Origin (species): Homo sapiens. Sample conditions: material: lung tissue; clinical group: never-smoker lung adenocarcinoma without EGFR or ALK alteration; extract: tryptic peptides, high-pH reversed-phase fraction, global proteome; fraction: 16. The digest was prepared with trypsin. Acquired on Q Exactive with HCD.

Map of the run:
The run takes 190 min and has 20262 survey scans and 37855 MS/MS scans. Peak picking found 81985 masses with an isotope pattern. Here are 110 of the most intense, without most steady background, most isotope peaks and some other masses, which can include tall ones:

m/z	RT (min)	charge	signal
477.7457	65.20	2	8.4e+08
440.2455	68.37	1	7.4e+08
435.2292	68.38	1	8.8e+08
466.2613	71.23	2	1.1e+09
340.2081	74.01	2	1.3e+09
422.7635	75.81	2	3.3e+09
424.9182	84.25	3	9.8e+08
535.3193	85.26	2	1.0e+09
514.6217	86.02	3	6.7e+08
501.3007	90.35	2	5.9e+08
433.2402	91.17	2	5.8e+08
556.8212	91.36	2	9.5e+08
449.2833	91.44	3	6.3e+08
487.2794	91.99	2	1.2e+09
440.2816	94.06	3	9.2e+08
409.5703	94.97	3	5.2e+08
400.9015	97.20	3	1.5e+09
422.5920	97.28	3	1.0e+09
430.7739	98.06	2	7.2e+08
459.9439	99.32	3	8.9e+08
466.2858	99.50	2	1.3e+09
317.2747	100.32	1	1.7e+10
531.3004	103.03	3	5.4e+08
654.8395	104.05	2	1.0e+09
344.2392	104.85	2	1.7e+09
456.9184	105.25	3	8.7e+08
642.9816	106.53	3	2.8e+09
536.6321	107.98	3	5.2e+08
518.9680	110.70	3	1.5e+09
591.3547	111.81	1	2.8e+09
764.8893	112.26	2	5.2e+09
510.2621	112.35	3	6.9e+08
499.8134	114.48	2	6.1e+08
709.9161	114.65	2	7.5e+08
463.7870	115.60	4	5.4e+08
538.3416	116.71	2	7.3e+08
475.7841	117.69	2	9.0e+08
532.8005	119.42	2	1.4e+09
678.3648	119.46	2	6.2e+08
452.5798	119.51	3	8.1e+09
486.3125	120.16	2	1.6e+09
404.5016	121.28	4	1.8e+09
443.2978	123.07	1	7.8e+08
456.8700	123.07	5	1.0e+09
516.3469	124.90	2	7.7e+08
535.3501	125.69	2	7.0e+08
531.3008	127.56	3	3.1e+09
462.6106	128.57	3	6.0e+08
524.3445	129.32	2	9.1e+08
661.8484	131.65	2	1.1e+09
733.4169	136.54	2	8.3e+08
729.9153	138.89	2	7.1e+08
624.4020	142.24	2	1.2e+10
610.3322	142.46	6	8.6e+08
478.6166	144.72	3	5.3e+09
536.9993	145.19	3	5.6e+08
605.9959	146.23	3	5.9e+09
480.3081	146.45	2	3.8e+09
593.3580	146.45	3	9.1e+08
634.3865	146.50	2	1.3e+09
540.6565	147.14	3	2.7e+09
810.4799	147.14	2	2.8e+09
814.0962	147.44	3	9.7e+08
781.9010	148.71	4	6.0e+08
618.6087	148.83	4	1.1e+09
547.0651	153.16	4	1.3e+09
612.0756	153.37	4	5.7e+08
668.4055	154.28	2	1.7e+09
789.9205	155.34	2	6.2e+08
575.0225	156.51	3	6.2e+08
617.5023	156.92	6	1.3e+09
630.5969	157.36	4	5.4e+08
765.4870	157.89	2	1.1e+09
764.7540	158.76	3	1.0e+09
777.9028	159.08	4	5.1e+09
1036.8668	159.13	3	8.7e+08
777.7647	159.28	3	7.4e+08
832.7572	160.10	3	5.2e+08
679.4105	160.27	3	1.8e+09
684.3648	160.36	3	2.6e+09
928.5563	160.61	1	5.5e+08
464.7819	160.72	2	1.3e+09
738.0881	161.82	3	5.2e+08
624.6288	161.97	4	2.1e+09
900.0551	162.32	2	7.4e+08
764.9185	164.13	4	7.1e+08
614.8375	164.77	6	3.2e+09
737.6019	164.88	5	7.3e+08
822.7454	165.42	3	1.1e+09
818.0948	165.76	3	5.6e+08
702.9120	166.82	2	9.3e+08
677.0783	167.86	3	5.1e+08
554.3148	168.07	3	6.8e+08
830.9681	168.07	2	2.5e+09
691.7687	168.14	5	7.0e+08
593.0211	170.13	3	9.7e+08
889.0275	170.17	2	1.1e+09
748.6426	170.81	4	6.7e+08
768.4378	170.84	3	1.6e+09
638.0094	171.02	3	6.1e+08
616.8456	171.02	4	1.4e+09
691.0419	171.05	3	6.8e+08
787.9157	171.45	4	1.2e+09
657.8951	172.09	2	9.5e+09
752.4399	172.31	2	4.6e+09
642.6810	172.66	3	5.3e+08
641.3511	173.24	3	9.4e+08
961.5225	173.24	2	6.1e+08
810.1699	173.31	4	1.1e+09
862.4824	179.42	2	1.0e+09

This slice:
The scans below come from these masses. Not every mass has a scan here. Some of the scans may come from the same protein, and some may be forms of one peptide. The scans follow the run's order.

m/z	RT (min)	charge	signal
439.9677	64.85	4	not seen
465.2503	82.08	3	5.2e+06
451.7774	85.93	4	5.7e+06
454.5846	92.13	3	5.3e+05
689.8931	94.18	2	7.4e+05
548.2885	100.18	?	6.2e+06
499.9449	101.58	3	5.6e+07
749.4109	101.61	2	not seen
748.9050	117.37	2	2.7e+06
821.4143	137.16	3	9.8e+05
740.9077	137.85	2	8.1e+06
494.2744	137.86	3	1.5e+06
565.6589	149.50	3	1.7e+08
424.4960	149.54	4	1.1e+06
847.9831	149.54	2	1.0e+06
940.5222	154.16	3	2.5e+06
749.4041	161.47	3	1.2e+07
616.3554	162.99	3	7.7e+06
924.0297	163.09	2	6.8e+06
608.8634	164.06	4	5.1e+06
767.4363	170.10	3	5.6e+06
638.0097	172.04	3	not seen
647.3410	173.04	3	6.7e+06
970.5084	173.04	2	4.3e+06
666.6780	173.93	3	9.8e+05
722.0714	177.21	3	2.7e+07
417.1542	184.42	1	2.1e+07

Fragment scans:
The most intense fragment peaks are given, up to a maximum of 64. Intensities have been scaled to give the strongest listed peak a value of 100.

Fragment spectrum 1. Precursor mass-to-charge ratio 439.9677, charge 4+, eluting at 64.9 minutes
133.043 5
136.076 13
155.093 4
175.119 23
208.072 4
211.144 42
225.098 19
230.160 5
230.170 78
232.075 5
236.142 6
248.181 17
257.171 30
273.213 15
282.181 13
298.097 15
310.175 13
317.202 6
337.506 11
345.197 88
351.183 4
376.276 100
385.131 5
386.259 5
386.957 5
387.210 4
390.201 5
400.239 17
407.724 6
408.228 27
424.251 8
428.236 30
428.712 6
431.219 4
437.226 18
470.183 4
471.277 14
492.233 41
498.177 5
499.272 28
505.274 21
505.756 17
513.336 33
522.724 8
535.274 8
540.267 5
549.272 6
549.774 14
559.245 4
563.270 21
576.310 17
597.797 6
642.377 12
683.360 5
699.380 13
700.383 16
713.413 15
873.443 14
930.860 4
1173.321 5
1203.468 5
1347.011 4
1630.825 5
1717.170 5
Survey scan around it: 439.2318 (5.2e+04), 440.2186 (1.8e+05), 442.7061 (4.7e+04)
Assigned peaks: 133.043 is imm. C(cam), 225.098 is int. SH, 230.170 is tag ion, 232.075 is int. C(cam)A, 257.171 is y2^2+, 298.097 is int. HC(cam), 317.202 is a1, 337.506 is y6^3+, 345.197 is b1, 376.276 is y1, 385.131 is int. SHC(cam), 428.236 is b2-CH4SO, 428.712 is y5-NH3^2+, 437.226 is y5^2+, 492.233 is b2, 498.177 is int. HC(cam)AE, 499.272 is b3-CH4SO, 505.756 is y6^2+, 513.336 is y2, 522.724 is b7^2+, 535.274 is a3, 540.267 is y7-H2O^2+, 549.272 is y7^2+, 563.270 is b3, 597.797 is y8^2+, 642.377 is y3, 683.360 is b5-CH4SO, 713.413 is y4, 873.443 is y5
Interpretation: (tmt)-DM(ox)APSHC(cam)AEHK(tmt), secure

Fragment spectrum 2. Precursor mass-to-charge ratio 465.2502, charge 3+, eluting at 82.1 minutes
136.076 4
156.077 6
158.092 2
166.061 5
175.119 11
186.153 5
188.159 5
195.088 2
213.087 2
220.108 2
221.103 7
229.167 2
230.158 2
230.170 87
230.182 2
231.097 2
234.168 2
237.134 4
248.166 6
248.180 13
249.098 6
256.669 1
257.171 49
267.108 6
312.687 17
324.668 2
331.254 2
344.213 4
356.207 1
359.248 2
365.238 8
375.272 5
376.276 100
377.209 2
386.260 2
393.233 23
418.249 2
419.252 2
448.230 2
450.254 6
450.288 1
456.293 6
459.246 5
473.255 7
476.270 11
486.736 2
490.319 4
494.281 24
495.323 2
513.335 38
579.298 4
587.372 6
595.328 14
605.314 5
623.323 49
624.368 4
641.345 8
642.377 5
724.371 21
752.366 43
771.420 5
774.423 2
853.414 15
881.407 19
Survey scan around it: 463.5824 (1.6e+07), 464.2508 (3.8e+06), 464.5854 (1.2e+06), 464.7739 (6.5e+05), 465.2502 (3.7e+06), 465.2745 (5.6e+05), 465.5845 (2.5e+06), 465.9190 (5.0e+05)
Assigned peaks: 136.076 is imm. Y, 213.087 is int. TE-H2O, 230.170 is tag ion, 231.097 is int. TE, 249.098 is int. EH-H2O, 257.171 is y2^2+, 267.108 is int. EH, 312.687 is y3-H2O^2+, 359.248 is y1-NH3, 365.238 is a1, 376.276 is y1, 377.209 is y4-H2O^2+, 393.233 is b1, 459.246 is prec-H2O^3+, 476.270 is b2-H2O, 494.281 is b2, 495.323 is y2-H2O, 513.335 is y2, 595.328 is a3, 605.314 is b3-H2O, 623.323 is b3, 624.368 is y3-H2O, 642.377 is y3, 724.371 is a4, 752.366 is b4, 771.420 is y4, 853.414 is a5, 881.407 is b5
Interpretation: (tmt)-YTEEEHK(tmt), secure

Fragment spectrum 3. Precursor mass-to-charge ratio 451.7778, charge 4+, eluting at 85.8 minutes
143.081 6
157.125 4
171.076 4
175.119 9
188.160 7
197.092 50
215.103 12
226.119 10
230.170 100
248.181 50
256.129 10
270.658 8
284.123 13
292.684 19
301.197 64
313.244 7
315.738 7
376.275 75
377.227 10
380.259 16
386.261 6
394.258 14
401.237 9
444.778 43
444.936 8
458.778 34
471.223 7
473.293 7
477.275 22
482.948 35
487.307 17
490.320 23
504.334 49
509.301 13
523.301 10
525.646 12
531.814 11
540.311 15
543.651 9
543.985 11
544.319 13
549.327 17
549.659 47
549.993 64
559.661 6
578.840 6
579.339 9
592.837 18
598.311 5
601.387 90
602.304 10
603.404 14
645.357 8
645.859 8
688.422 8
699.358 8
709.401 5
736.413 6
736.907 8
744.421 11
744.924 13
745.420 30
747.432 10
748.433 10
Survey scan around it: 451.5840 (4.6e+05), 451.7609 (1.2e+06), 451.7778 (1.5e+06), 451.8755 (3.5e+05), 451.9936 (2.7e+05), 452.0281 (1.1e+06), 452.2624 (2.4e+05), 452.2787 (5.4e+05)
Assigned peaks: 230.170 is tag ion, 376.275 is y1, 380.259 is y4^2+, 394.258 is b3^2+, 401.237 is b6^3+, 444.778 is y5^2+, 458.778 is b4^2+, 473.293 is y2-NH3, 490.320 is y2, 509.301 is y6^2+, 523.301 is b5^2+, 592.837 is b6-NH3^2+, 603.404 is y3
Interpretation: (tmt)-AK(tmt)EEERLNK(tmt), secure

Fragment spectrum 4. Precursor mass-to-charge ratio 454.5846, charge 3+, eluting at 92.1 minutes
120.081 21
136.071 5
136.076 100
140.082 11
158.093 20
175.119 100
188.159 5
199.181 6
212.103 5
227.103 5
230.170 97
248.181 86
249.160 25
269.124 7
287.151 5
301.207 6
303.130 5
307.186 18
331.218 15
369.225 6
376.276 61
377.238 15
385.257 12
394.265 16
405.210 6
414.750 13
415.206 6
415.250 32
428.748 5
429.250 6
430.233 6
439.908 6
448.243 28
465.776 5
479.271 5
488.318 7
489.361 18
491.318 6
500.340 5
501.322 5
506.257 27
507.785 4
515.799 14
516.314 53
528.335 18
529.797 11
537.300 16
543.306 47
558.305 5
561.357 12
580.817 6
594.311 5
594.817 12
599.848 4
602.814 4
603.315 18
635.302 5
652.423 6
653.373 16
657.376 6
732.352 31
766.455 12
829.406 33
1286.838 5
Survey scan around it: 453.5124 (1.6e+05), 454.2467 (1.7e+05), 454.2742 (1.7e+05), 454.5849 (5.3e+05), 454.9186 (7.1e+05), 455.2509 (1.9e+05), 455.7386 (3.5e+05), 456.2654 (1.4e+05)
Assigned peaks: 120.081 is imm. F, 158.093 is y1-NH3, 175.119 is y1, 230.170 is tag ion, 307.186 is b3-NH3^2+, 377.238 is b1, 405.210 is y3, 415.206 is y7^2+, 428.748 is b5^2+, 479.271 is b6^2+, 506.257 is y4, 516.314 is b2-NH3, 529.797 is b7^2+, 635.302 is y5, 732.352 is y6, 829.406 is y7
Interpretation: (tmt)-FRPPETTER, secure

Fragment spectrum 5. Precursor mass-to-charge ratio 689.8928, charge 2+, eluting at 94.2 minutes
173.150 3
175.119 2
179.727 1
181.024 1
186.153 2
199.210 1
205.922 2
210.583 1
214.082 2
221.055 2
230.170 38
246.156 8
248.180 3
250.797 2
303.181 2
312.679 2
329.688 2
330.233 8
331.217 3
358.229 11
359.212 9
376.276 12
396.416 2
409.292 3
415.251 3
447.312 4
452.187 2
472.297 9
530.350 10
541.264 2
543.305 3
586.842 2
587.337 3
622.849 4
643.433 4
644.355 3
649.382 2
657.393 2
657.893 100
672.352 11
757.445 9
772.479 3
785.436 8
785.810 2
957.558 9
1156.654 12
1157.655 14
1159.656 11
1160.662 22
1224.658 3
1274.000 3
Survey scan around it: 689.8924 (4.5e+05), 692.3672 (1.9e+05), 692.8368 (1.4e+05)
Assigned peaks: 230.170 is tag ion, 330.233 is a1, 358.229 is b1, 376.276 is y1, 415.251 is b2, 447.312 is y2, 530.350 is y3-CH4SO, 543.305 is b3, 643.433 is y4-CH4SO, 644.355 is a4, 657.893 is prec-CH4SO^2+, 672.352 is b4, 757.445 is a5, 772.479 is y5-CH4SO, 785.436 is b5, 957.558 is y7-CH4SO
Interpretation: (tmt)-QGQELM(ox)AK(tmt), secure

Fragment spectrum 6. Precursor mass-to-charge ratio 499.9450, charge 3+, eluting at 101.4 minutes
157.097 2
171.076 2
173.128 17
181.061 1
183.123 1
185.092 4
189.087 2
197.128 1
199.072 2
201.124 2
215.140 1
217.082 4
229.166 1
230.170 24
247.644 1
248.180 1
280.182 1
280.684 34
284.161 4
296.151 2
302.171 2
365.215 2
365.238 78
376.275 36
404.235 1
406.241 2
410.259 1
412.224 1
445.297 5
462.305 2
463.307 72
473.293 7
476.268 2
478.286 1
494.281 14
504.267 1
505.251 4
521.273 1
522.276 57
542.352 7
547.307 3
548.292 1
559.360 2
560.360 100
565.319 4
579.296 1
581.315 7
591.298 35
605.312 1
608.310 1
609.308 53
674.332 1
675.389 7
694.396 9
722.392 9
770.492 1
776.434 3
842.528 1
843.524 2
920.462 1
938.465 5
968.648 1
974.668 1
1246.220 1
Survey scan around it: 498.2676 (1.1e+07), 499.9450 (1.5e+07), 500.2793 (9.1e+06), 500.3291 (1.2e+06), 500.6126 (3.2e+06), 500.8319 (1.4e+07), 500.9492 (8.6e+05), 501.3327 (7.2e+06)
Assigned peaks: 157.097 is int. PS-CO, 173.128 is int. SL-CO, 185.092 is int. PS, 189.087 is int. ES-CO, 197.128 is int. LT-H2O, 199.072 is int. ES-H2O, 201.124 is int. SL, 215.140 is int. LT, 217.082 is int. ES, 230.170 is tag ion, 280.684 is y3^2+, 284.161 is int. SLT-H2O, 302.171 is int. SLT, 365.238 is a1, 376.275 is y1, 445.297 is y2-H2O, 463.307 is y2, 494.281 is a2, 504.267 is b2-H2O, 522.276 is b2, 542.352 is y3-H2O, 560.360 is y3, 581.315 is a3, 591.298 is b3-H2O, 609.308 is b3, 675.389 is y4, 694.396 is a4, 722.392 is b4, 776.434 is y5, 920.462 is b6-H2O, 938.465 is b6
Interpretation: (tmt)-YESLTDPSK(tmt), secure

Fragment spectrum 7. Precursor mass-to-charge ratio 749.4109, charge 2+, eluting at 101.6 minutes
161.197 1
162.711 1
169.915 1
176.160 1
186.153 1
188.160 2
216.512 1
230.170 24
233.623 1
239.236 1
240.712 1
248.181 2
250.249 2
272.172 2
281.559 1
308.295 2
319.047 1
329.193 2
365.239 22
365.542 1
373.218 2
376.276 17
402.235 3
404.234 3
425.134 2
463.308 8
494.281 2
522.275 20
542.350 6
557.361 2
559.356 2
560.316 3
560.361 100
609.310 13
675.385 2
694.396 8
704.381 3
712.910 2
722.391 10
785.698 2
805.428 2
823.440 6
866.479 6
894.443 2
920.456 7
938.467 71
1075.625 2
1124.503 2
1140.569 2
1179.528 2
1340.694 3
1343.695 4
Same neutral mass as scan 6, at another charge and at about the same time. Shared peaks include scan 6's b2, b3, b4, b6, y1, y2, y3 and y4.
Assigned peaks: 230.170 is tag ion, 329.193 is y4-H2O^2+, 365.239 is a1, 376.276 is y1, 463.308 is y2, 494.281 is a2, 522.275 is b2, 542.350 is y3-H2O, 560.361 is y3, 609.310 is b3, 675.385 is y4, 694.396 is a4, 704.381 is b4-H2O, 722.391 is b4, 805.428 is b5-H2O, 823.440 is b5, 920.456 is b6-H2O, 938.467 is b6
Interpretation: (tmt)-YESLTDPSK(tmt), secure

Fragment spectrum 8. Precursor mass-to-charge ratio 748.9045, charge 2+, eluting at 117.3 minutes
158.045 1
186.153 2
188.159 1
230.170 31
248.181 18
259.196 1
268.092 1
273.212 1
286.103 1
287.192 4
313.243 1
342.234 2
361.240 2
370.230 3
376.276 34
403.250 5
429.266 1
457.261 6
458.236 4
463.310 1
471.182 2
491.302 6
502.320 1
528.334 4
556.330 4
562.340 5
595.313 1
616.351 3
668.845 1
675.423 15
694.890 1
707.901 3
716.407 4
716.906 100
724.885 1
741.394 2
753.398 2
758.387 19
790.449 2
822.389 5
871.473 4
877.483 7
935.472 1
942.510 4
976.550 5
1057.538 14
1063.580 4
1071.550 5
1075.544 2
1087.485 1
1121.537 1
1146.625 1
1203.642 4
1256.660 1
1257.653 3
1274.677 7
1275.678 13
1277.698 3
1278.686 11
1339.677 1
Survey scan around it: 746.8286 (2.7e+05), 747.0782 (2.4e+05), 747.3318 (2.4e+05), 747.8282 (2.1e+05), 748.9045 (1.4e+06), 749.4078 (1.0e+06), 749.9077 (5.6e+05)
Assigned peaks: 230.170 is tag ion, 259.196 is a1, 287.192 is b1, 370.230 is b2-CH4SO, 376.276 is y1, 457.261 is b3-CH4SO, 491.302 is y2, 556.330 is b4-CH4SO, 562.340 is y3, 675.423 is y4, 716.906 is prec-CH4SO^2+, 758.387 is b6-CH4SO, 790.449 is y5, 822.389 is b6, 871.473 is b7-CH4SO, 877.483 is y6, 935.472 is b7, 942.510 is b8-CH4SO, 976.550 is y7, 1057.538 is b9-CH4SO, 1063.580 is y8, 1121.537 is b9, 1146.625 is y9-CH4SO
Interpretation: (tmt)-GM(ox)SVSDLADK(tmt), secure

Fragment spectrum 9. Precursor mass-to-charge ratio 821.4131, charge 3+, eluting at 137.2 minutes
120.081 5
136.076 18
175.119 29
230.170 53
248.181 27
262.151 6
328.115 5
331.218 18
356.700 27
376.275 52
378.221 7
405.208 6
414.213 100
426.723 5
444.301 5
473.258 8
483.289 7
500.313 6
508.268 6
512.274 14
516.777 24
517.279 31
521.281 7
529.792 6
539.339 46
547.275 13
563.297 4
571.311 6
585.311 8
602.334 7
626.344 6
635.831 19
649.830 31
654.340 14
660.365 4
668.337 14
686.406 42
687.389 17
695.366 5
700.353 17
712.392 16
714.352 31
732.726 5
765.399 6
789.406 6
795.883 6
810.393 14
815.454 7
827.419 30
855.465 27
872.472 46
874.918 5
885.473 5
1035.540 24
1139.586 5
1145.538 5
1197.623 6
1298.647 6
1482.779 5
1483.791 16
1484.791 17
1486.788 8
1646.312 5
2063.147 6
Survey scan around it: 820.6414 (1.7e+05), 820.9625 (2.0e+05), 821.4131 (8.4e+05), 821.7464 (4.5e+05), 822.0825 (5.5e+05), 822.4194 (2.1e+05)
Assigned peaks: 120.081 is imm. F, 136.076 is imm. Y, 230.170 is tag ion, 328.115 is int. PDD, 356.700 is b4^2+, 376.275 is y1, 405.208 is b5-H2O^2+, 414.213 is b5^2+, 483.289 is b2-NH3, 500.313 is b2, 512.274 is b7-H2O^2+, 521.281 is b7^2+, 539.339 is y2, 585.311 is b8^2+, 649.830 is b9^2+, 686.406 is y3, 695.366 is b4-NH3, 712.392 is b4, 714.352 is b10^2+, 795.883 is b11^2+, 810.393 is b5-NH3, 815.454 is y4, 827.419 is b5, 872.472 is y5, 1035.540 is y6, 1298.647 is b9
Interpretation: (tmt)-RNPDDITQEEYGEFYK(tmt), secure

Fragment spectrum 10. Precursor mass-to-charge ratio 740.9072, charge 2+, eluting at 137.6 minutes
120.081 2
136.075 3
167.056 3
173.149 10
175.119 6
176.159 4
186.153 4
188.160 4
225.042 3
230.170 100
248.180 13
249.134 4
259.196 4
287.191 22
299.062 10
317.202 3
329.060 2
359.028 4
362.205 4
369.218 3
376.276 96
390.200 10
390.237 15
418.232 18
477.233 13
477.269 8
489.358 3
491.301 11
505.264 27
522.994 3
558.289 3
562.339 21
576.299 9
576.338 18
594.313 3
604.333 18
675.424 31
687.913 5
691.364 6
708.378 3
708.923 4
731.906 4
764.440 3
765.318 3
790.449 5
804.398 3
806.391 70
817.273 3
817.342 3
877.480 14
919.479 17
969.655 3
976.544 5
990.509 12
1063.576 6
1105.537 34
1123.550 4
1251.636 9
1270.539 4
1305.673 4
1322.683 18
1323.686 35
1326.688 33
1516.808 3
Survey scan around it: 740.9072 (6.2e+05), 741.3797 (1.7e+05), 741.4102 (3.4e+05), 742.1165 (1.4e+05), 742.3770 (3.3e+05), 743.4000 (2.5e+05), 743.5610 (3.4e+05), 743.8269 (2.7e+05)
Relative to scan 8, the neutral mass is about 15.99 Da lighter. The peaks in common include that scan's y1, y2, y3, y4, y5, y6, y7 and y8. Moved by the same mass: that scan's b6 to 806.391, b7 to 919.479, b9 to 1105.537.
Assigned peaks: 230.170 is tag ion, 259.196 is a1, 287.191 is b1, 376.276 is y1, 390.237 is a2, 418.232 is b2, 477.269 is a3, 491.301 is y2, 505.264 is b3, 562.339 is y3, 576.338 is a4, 604.333 is b4, 675.424 is y4, 691.364 is b5, 731.906 is prec-H2O^2+, 790.449 is y5, 806.391 is b6, 877.480 is y6, 919.479 is b7, 976.544 is y7, 990.509 is b8, 1063.576 is y8, 1105.537 is b9
Interpretation: (tmt)-GMSVSDLADK(tmt), secure

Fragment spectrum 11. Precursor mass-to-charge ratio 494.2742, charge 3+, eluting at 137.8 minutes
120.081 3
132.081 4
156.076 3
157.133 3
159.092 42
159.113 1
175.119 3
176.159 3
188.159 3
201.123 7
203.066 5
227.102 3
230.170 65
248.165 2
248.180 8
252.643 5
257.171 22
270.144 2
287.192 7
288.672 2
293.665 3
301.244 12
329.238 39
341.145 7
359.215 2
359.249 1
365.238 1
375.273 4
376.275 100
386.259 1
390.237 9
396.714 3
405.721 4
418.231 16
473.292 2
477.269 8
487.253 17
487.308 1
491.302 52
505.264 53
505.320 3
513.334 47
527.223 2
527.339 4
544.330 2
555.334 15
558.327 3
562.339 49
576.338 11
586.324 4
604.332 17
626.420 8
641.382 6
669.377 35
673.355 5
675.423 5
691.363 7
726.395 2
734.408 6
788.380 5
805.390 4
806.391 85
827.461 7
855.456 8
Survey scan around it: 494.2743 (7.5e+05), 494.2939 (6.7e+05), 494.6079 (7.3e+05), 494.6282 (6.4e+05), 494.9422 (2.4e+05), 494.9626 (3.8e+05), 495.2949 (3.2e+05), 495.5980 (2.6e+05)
Same neutral mass as scan 10, at another charge and at about the same time. Recurring here: scan 10's b3, b4, b5, b6, y1, y2, y3 and y4.
Assigned peaks: 203.066 is int. SD, 230.170 is tag ion, 287.192 is b1, 359.249 is y1-NH3, 376.275 is y1, 390.237 is a2, 418.231 is b2, 473.292 is y2-H2O, 477.269 is a3, 487.253 is b3-H2O, 491.302 is y2, 505.264 is b3, 544.330 is y3-H2O, 562.339 is y3, 576.338 is a4, 586.324 is b4-H2O, 604.332 is b4, 673.355 is b5-H2O, 675.423 is y4, 691.363 is b5, 788.380 is b6-H2O, 806.391 is b6
Interpretation: (tmt)-GMSVSDLADK(tmt), secure

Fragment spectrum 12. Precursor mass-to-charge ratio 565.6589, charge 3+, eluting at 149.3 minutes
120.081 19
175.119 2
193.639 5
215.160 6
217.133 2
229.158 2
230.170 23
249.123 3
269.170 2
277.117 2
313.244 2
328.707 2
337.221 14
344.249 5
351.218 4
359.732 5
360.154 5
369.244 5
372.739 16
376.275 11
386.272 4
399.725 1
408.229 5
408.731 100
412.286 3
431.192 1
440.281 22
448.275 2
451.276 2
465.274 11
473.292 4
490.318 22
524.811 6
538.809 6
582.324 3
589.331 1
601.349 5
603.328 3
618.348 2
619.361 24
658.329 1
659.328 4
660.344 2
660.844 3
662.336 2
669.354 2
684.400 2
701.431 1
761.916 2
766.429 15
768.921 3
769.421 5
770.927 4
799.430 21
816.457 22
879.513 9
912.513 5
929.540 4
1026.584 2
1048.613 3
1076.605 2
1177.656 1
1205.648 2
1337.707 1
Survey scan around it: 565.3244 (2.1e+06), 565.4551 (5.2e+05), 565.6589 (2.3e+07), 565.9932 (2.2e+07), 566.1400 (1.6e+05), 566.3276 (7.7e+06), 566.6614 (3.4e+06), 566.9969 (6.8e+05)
Assigned peaks: 120.081 is imm. F, 193.639 is b1^2+, 229.158 is b2^2+, 230.170 is tag ion, 249.123 is int. FE-CO, 269.170 is b3-NH3^2+, 277.117 is int. FE, 351.218 is b4^2+, 360.154 is int. PFD, 376.275 is y1, 386.272 is b1, 399.725 is b5-H2O^2+, 408.731 is b5^2+, 431.192 is int. APFD, 440.281 is b2-NH3, 465.274 is b6^2+, 473.292 is y2-NH3, 490.318 is y2, 538.809 is b7^2+, 601.349 is y3-H2O, 603.328 is b8^2+, 619.361 is y3, 660.344 is b9^2+, 660.844 is b9^2+ iso1, 684.400 is b4-NH3, 701.431 is b4, 766.429 is y4, 799.430 is b5-NH3, 816.457 is b5, 879.513 is y5, 912.513 is b6-NH3, 929.540 is b6, 1048.613 is a7, 1076.605 is b7, 1177.656 is a8, 1205.648 is b8
Interpretation: (tmt)-RAPFDLFENK(tmt), secure

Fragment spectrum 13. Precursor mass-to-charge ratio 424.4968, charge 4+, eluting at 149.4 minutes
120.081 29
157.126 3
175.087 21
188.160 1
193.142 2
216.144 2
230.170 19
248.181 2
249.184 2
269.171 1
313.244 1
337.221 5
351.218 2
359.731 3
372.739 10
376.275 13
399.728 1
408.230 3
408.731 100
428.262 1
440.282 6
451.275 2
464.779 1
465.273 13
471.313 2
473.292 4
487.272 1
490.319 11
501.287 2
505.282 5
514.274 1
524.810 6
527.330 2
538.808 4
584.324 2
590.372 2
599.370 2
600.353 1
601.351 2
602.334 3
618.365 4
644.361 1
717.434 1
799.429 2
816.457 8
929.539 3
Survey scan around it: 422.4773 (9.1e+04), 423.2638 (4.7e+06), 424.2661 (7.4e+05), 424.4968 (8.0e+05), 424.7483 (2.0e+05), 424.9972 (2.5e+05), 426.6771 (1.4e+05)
The same neutral mass as scan 12, in a different charge state and at about the same time. The peaks in common include that scan's b4^2+, b5, b5^2+, b6, b6^2+, b7^2+, y1 and y2.
Assigned peaks: 120.081 is imm. F, 230.170 is tag ion, 269.171 is b3-NH3^2+, 351.218 is b4^2+, 376.275 is y1, 399.728 is b5-H2O^2+, 408.731 is b5^2+, 440.282 is b2-NH3, 465.273 is b6^2+, 473.292 is y2-NH3, 490.319 is y2, 538.808 is b7^2+, 601.351 is y3-H2O, 602.334 is y3-NH3, 799.429 is b5-NH3, 816.457 is b5, 929.539 is b6
Interpretation: (tmt)-RAPFDLFENK(tmt), secure

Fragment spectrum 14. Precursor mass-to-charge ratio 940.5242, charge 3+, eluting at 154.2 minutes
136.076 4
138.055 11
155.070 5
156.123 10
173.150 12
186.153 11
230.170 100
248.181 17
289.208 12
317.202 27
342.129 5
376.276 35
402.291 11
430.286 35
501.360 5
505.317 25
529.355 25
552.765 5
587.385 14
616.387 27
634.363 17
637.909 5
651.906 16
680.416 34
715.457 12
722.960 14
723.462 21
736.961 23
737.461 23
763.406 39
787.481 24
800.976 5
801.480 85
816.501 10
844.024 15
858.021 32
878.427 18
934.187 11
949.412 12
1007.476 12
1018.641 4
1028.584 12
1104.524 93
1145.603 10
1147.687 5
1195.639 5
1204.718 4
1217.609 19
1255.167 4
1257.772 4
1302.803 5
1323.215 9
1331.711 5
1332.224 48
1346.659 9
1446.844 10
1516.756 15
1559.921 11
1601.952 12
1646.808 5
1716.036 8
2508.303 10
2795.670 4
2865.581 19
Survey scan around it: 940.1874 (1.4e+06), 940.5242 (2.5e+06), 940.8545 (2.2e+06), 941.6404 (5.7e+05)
Assigned peaks: 230.170 is tag ion, 289.208 is a1, 317.202 is b1, 342.129 is int. PED, 376.276 is y1, 402.291 is a2, 430.286 is b2, 501.360 is a3, 505.317 is y2, 529.355 is b3, 552.765 is y7^2+, 587.385 is b7^2+, 616.387 is b4, 634.363 is y3, 651.906 is b8^2+, 680.416 is b9^2+, 715.457 is b5, 736.961 is b10^2+, 737.461 is b10^2+ iso1, 763.406 is y4, 801.480 is b11^2+, 816.501 is b6, 858.021 is b12^2+, 878.427 is y5, 934.187 is prec-H2O^3+, 1007.476 is y6, 1028.584 is b15^2+, 1104.524 is y7, 1145.603 is y16^2+, 1217.609 is y8, 1302.803 is b8, 1346.659 is y9, 1516.756 is y11, 1601.952 is b11
Interpretation: (tmt)-SLVSVTK(tmt)EGLELPEDEEEK(tmt) isolated at M+1, secure

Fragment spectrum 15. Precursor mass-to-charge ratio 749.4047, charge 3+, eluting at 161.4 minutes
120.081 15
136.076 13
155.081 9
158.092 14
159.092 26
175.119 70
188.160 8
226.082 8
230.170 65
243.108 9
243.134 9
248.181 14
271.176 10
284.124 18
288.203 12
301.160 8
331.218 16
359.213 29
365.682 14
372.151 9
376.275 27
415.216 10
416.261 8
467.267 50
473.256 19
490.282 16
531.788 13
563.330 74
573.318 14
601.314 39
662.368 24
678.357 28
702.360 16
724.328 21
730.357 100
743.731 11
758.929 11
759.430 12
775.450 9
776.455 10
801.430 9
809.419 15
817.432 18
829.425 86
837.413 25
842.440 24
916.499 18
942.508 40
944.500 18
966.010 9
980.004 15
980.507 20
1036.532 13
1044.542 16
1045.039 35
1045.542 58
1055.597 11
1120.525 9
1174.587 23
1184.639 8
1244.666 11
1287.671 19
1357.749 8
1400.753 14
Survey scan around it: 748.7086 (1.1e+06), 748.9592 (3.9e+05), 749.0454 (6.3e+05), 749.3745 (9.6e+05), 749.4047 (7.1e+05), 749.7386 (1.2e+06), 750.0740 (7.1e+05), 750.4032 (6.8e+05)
Assigned peaks: 120.081 is imm. F, 158.092 is y1-NH3, 175.119 is y1, 230.170 is tag ion, 243.108 is int. NQ, 243.134 is int. LE, 271.176 is y2-NH3, 288.203 is y2, 331.218 is a1, 359.213 is b1, 372.151 is int. NQE, 416.261 is y3, 467.267 is y7^2+, 473.256 is b2, 531.788 is y8^2+, 563.330 is y4, 573.318 is a3, 601.314 is b3, 678.357 is y5, 702.360 is a4, 730.357 is b4, 743.731 is prec-NH3^3+, 758.929 is y12^2+, 759.430 is y12^2+ iso1, 801.430 is a5, 817.432 is y6-NH3, 829.425 is b5, 842.440 is b12^2+, 916.499 is y7-NH3, 942.508 is b6, 944.500 is y15^2+, 980.004 is b14^2+, 980.507 is b14^2+ iso1, 1045.542 is y8-NH3, 1055.597 is b7, 1174.587 is y9-NH3, 1184.639 is b8, 1287.671 is y10-NH3, 1400.753 is y11-NH3
Interpretation: (tmt)-ENQEVILEEVRDFQLR, secure

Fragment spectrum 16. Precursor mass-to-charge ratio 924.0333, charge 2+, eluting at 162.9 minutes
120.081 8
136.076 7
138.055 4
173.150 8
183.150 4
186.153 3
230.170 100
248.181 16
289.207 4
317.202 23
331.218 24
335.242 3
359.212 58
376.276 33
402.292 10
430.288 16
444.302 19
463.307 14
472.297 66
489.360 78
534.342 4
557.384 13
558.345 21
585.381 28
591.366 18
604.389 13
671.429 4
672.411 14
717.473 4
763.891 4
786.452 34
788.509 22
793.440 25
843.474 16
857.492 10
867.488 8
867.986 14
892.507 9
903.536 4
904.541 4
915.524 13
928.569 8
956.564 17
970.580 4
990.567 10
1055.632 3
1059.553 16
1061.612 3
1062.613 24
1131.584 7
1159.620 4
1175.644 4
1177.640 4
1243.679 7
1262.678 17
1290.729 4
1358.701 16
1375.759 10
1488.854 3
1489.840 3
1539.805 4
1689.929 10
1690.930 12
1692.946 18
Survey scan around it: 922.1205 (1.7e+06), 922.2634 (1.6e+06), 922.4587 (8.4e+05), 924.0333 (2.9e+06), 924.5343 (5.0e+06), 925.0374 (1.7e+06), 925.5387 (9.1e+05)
Assigned peaks: 230.170 is tag ion, 331.218 is a1, 359.212 is b1, 444.302 is a2, 472.297 is b2, 489.360 is y2, 557.384 is a3, 585.381 is b3, 604.389 is y3, 672.411 is b4, 717.473 is y4, 786.452 is b5, 788.509 is y5, 857.492 is b6, 903.536 is y6, 904.541 is y6 iso1, 915.524 is prec-NH3^2+, 990.567 is y7, 1059.553 is b8, 1061.612 is y8, 1175.644 is y9, 1243.679 is b10, 1262.678 is y10, 1358.701 is b11, 1375.759 is y11, 1488.854 is y12
Interpretation: (tmt)-ELISNASDALDK(tmt)I, secure

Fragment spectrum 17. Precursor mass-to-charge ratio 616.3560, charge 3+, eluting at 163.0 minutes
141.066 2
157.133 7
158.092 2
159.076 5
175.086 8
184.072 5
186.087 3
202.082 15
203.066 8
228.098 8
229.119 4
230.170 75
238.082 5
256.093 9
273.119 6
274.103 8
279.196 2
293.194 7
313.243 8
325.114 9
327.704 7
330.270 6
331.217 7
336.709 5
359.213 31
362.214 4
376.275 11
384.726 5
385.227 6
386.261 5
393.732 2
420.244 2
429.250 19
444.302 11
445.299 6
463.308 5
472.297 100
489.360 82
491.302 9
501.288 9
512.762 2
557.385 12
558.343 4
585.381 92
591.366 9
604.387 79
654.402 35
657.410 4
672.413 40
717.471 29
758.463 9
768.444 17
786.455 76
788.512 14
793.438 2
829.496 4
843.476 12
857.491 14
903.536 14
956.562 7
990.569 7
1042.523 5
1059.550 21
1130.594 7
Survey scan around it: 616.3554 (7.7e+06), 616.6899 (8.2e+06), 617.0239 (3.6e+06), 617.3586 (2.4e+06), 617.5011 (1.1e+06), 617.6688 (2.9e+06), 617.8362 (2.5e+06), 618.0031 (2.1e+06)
Same neutral mass as scan 16, in a different charge state and at about the same time. Recurring here: scan 16's b6, b8, y2, y3, y4, y5, y6 and y7.
Assigned peaks: 141.066 is int. AS-H2O, 158.092 is int. NA-CO, 159.076 is int. AS, 184.072 is int. SN-H2O, 186.087 is int. NA, 202.082 is int. SN, 203.066 is int. SD, 229.119 is int. LD, 230.170 is tag ion, 256.093 is int. ASD-H2O, 273.119 is int. SNA, 274.103 is int. ASD, 331.217 is a1, 359.213 is b1, 444.302 is a2, 472.297 is b2, 489.360 is y2, 557.385 is a3, 585.381 is b3, 604.387 is y3, 654.402 is b4-H2O, 657.410 is int. ALDK(tmt), 672.413 is b4, 717.471 is y4, 758.463 is a5, 768.444 is b5-H2O, 786.455 is b5, 788.512 is y5, 829.496 is a6, 857.491 is b6, 903.536 is y6, 990.569 is y7, 1042.523 is b8-NH3, 1059.550 is b8, 1130.594 is b9
Interpretation: (tmt)-ELISNASDALDK(tmt)I, secure

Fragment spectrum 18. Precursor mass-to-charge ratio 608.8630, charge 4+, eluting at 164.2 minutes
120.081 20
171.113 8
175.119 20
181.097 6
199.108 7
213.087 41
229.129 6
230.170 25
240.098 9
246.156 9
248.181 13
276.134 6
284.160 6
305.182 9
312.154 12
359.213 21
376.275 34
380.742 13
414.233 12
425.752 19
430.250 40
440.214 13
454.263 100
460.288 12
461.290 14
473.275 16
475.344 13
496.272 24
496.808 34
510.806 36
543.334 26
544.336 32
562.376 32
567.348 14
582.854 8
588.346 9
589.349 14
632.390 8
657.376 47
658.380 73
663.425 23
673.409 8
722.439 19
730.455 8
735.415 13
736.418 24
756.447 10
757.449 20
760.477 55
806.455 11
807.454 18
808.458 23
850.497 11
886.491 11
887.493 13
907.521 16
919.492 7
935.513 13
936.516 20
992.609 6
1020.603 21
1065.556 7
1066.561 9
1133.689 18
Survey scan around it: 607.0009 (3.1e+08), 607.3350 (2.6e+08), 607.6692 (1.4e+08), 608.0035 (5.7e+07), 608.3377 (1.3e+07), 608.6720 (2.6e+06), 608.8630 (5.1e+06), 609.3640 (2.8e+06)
Assigned peaks: 230.170 is tag ion, 305.182 is b3^2+, 312.154 is int. PDV, 359.213 is b1, 376.275 is y1, 380.742 is y5^2+, 425.752 is b5^2+, 440.214 is int. PDVQ, 454.263 is b6^2+, 475.344 is y2, 496.272 is b2, 510.806 is b7^2+, 562.376 is y3, 567.348 is b8^2+, 663.425 is y4, 722.439 is b4, 760.477 is y5, 850.497 is b5, 907.521 is b6, 992.609 is a7, 1020.603 is b7, 1133.689 is b8
Interpretation: (tmt)-EHLLQGLLPDVQVPTSVK(tmt) isolated at M+1, secure

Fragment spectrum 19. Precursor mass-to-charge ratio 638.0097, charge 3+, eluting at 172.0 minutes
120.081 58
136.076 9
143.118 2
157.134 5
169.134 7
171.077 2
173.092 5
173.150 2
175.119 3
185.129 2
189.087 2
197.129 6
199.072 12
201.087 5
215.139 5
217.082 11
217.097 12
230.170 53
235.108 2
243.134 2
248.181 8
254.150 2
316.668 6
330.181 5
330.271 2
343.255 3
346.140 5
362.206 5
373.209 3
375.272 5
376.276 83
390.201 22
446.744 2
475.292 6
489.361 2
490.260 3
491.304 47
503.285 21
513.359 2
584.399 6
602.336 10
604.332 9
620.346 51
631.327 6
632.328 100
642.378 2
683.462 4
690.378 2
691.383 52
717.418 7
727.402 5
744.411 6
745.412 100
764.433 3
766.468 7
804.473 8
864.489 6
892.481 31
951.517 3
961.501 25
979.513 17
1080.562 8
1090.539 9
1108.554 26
Assigned peaks: 120.081 is imm. F, 157.134 is int. LA-CO, 173.092 is int. AE-CO, 185.129 is int. LA, 189.087 is int. SE-CO, 199.072 is int. SE-H2O, 201.087 is int. AE, 215.139 is int. LE-CO, 217.082 is int. SE, 217.097 is int. FS-H2O, 230.170 is tag ion, 235.108 is int. FS, 243.134 is int. LE, 362.206 is a1, 376.276 is y1, 390.201 is b1, 475.292 is a2, 491.304 is y2, 503.285 is b2, 602.336 is y3-H2O, 604.332 is a3, 620.346 is y3, 632.328 is b3, 691.383 is y4, 717.418 is a4, 727.402 is b4-H2O, 745.412 is b4, 804.473 is y5, 864.489 is a5, 892.481 is b5, 951.517 is a6, 961.501 is b6-H2O, 979.513 is b6, 1080.562 is a7, 1090.539 is b7-H2O, 1108.554 is b7
Interpretation: (tmt)-C(cam)LELFSELAEDK(tmt), secure

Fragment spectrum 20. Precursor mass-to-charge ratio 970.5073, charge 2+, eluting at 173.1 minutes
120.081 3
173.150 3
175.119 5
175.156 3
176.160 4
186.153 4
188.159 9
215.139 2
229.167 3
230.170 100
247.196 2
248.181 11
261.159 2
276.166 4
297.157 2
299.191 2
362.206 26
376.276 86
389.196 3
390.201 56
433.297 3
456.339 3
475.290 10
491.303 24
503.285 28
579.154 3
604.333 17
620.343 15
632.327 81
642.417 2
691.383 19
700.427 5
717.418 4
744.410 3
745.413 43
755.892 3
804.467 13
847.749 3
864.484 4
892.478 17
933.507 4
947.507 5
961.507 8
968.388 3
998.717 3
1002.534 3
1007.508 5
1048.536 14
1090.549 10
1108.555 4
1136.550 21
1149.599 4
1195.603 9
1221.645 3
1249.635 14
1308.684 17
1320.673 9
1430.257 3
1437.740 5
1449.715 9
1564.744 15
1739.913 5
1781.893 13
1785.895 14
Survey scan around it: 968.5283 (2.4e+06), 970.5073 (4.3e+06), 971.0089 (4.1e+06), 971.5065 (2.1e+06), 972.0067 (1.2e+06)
Compared with scan 19, this peptide measures about 27.99 Da heavier. Shared peaks include that scan's b3, b4, b5, y1, y2, y3, y4 and y5. Shifted by that mass: that scan's b6 to 1007.508, b7 to 1136.550.
Assigned peaks: 120.081 is imm. F, 230.170 is tag ion, 261.159 is int. LF, 362.206 is a1, 376.276 is y1, 390.201 is b1, 475.290 is a2, 491.303 is y2, 503.285 is b2, 604.333 is a3, 620.343 is y3, 632.327 is b3, 691.383 is y4, 717.418 is a4, 745.413 is b4, 804.467 is y5, 864.484 is a5, 892.478 is b5, 933.507 is y6, 961.507 is prec-H2O^2+, 1007.508 is b6, 1048.536 is y7, 1108.555 is a7, 1136.550 is b7, 1195.603 is y8, 1221.645 is a8, 1249.635 is b8, 1308.684 is y9, 1320.673 is b9, 1437.740 is y10, 1449.715 is b10, 1564.744 is b11
Interpretation: (tmt)-C(cam)LELFS(fo)ELAEDK(tmt), probable

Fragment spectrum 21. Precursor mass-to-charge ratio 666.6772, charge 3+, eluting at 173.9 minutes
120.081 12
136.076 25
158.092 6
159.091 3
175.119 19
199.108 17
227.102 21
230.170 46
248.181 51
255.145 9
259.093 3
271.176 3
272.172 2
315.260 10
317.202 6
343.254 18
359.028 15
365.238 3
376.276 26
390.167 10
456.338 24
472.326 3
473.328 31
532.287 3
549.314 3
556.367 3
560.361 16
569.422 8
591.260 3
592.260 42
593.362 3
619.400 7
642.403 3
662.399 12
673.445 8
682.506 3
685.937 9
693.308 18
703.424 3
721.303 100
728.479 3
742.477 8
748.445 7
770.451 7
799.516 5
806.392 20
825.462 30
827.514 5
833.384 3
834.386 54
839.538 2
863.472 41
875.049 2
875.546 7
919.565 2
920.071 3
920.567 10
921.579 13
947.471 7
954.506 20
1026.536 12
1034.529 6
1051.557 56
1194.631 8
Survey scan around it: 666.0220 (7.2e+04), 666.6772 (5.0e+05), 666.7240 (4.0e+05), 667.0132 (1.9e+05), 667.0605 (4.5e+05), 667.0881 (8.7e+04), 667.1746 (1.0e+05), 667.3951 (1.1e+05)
Assigned peaks: 120.081 is imm. F, 136.076 is imm. Y, 158.092 is y1-NH3, 175.119 is y1, 199.108 is int. PE-CO, 227.102 is int. PE, 230.170 is tag ion, 271.176 is y2-NH3, 317.202 is b1, 390.167 is int. PEY, 532.287 is y4-NH3, 549.314 is y4, 592.260 is b3, 662.399 is y5, 693.308 is a4, 721.303 is b4, 806.392 is a5, 825.462 is y6, 834.386 is b5, 947.471 is b6, 954.506 is y7, 1034.529 is y8-NH3, 1051.557 is y8
Interpretation: (tmt)-SC(cam)DELIPEYLNFIR, secure

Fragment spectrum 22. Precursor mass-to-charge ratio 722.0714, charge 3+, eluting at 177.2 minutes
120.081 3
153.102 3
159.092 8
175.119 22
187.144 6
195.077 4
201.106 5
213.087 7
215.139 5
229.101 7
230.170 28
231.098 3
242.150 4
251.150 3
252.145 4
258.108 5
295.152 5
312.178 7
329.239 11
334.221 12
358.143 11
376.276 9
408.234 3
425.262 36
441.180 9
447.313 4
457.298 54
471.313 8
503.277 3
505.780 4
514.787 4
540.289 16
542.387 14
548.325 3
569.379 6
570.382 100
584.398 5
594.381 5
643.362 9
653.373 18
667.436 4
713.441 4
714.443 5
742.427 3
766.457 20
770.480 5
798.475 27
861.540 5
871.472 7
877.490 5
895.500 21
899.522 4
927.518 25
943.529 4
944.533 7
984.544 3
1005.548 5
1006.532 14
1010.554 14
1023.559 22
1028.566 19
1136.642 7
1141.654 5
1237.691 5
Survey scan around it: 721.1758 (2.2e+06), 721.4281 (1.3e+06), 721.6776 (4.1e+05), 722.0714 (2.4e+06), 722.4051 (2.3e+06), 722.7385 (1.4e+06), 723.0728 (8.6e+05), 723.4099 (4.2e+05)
Assigned peaks: 175.119 is y1, 187.144 is int. TL-CO, 201.106 is int. PM-CO, 213.087 is int. ET-H2O, 215.139 is int. TL, 229.101 is int. PM, 230.170 is tag ion, 231.098 is int. ET, 242.150 is int. QL, 251.150 is int. LH, 258.108 is int. QE, 295.152 is y2-NH3, 312.178 is y2, 329.239 is b1, 358.143 is int. PME, 408.234 is y3-NH3, 425.262 is y3, 457.298 is b2, 503.277 is y8-H2O^2+, 540.289 is y4, 542.387 is a3, 570.382 is b3, 653.373 is y5, 667.436 is b4, 766.457 is y6, 770.480 is a5, 798.475 is b5, 877.490 is y7-H2O, 895.500 is y7, 899.522 is a6, 927.518 is b6, 1005.548 is y8-H2O, 1006.532 is y8-NH3, 1010.554 is b7-H2O, 1023.559 is y8, 1028.566 is b7, 1136.642 is y9, 1141.654 is b8, 1237.691 is y10
Interpretation: (tmt)-VQLPMETLQELLDLHR, secure

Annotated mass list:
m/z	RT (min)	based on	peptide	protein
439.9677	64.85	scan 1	(tmt)-DM(ox)APSHC(cam)AEHK(tmt)	H6PD
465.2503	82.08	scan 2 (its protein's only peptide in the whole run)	(tmt)-YTEEEHK(tmt)	GIMAP4 (rests on one peptide)
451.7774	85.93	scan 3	(tmt)-AK(tmt)EEERLNK(tmt)	HACD3
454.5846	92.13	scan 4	(tmt)-FRPPETTER	IPO9
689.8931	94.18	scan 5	(tmt)-QGQELM(ox)AK(tmt)	H6PD
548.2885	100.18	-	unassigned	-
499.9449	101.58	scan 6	(tmt)-YESLTDPSK(tmt)	HSP90AB1 (or a close relative)
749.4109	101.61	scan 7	(tmt)-YESLTDPSK(tmt)	HSP90AB1 (or a close relative)
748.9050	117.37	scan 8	(tmt)-GM(ox)SVSDLADK(tmt)	IMMT
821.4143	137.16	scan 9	(tmt)-RNPDDITQEEYGEFYK(tmt)	HSP90AB1
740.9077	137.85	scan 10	(tmt)-GMSVSDLADK(tmt)	IMMT
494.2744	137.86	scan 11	(tmt)-GMSVSDLADK(tmt)	IMMT
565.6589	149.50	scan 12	(tmt)-RAPFDLFENK(tmt)	HSP90AB1 (or a close relative)
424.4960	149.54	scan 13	(tmt)-RAPFDLFENK(tmt)	HSP90AB1 (or a close relative)
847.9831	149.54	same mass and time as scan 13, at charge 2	(tmt)-RAPFDLFENK(tmt)	HSP90AB1 (or a close relative)
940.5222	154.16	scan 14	(tmt)-SLVSVTK(tmt)EGLELPEDEEEK(tmt) isolated at M+1	HSP90AB1 (or a close relative)
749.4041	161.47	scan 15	(tmt)-ENQEVILEEVRDFQLR	SORL1
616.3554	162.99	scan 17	(tmt)-ELISNASDALDK(tmt)I	HSP90AB1 (or a close relative)
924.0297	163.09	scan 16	(tmt)-ELISNASDALDK(tmt)I	HSP90AB1 (or a close relative)
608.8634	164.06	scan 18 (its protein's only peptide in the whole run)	(tmt)-EHLLQGLLPDVQVPTSVK(tmt) isolated at M+1	SMCHD1 (rests on one peptide)
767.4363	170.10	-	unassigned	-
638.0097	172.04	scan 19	(tmt)-C(cam)LELFSELAEDK(tmt)	HSP90AB1
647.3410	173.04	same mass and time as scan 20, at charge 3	(tmt)-C(cam)LELFS(fo)ELAEDK(tmt)	HSP90AB1
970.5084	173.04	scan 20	(tmt)-C(cam)LELFS(fo)ELAEDK(tmt)	HSP90AB1
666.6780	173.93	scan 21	(tmt)-SC(cam)DELIPEYLNFIR	HSP90AB1
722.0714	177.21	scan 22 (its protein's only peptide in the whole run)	(tmt)-VQLPMETLQELLDLHR	GBP5 (rests on one peptide)
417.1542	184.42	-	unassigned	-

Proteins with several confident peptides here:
- Scans 1 and 5: 2 peptides of GDH/6PGL endoplasmic bifunctional protein (H6PD, O95479). These scans cover residues 72-79 and 89-99 of its 791 residues.
- Scans 6, 7, 9, 12, 13, 14, 16, 17, 19, 20 and 21: 7 peptides of Heat shock protein HSP 90-beta (HSP90AB1, P08238). These scans cover residues 42-54, 56-64, 291-306, 338-347, 365-378, 412-423 and 532-550 of its 724 residues. 4 of the peptides could also come from a close relative.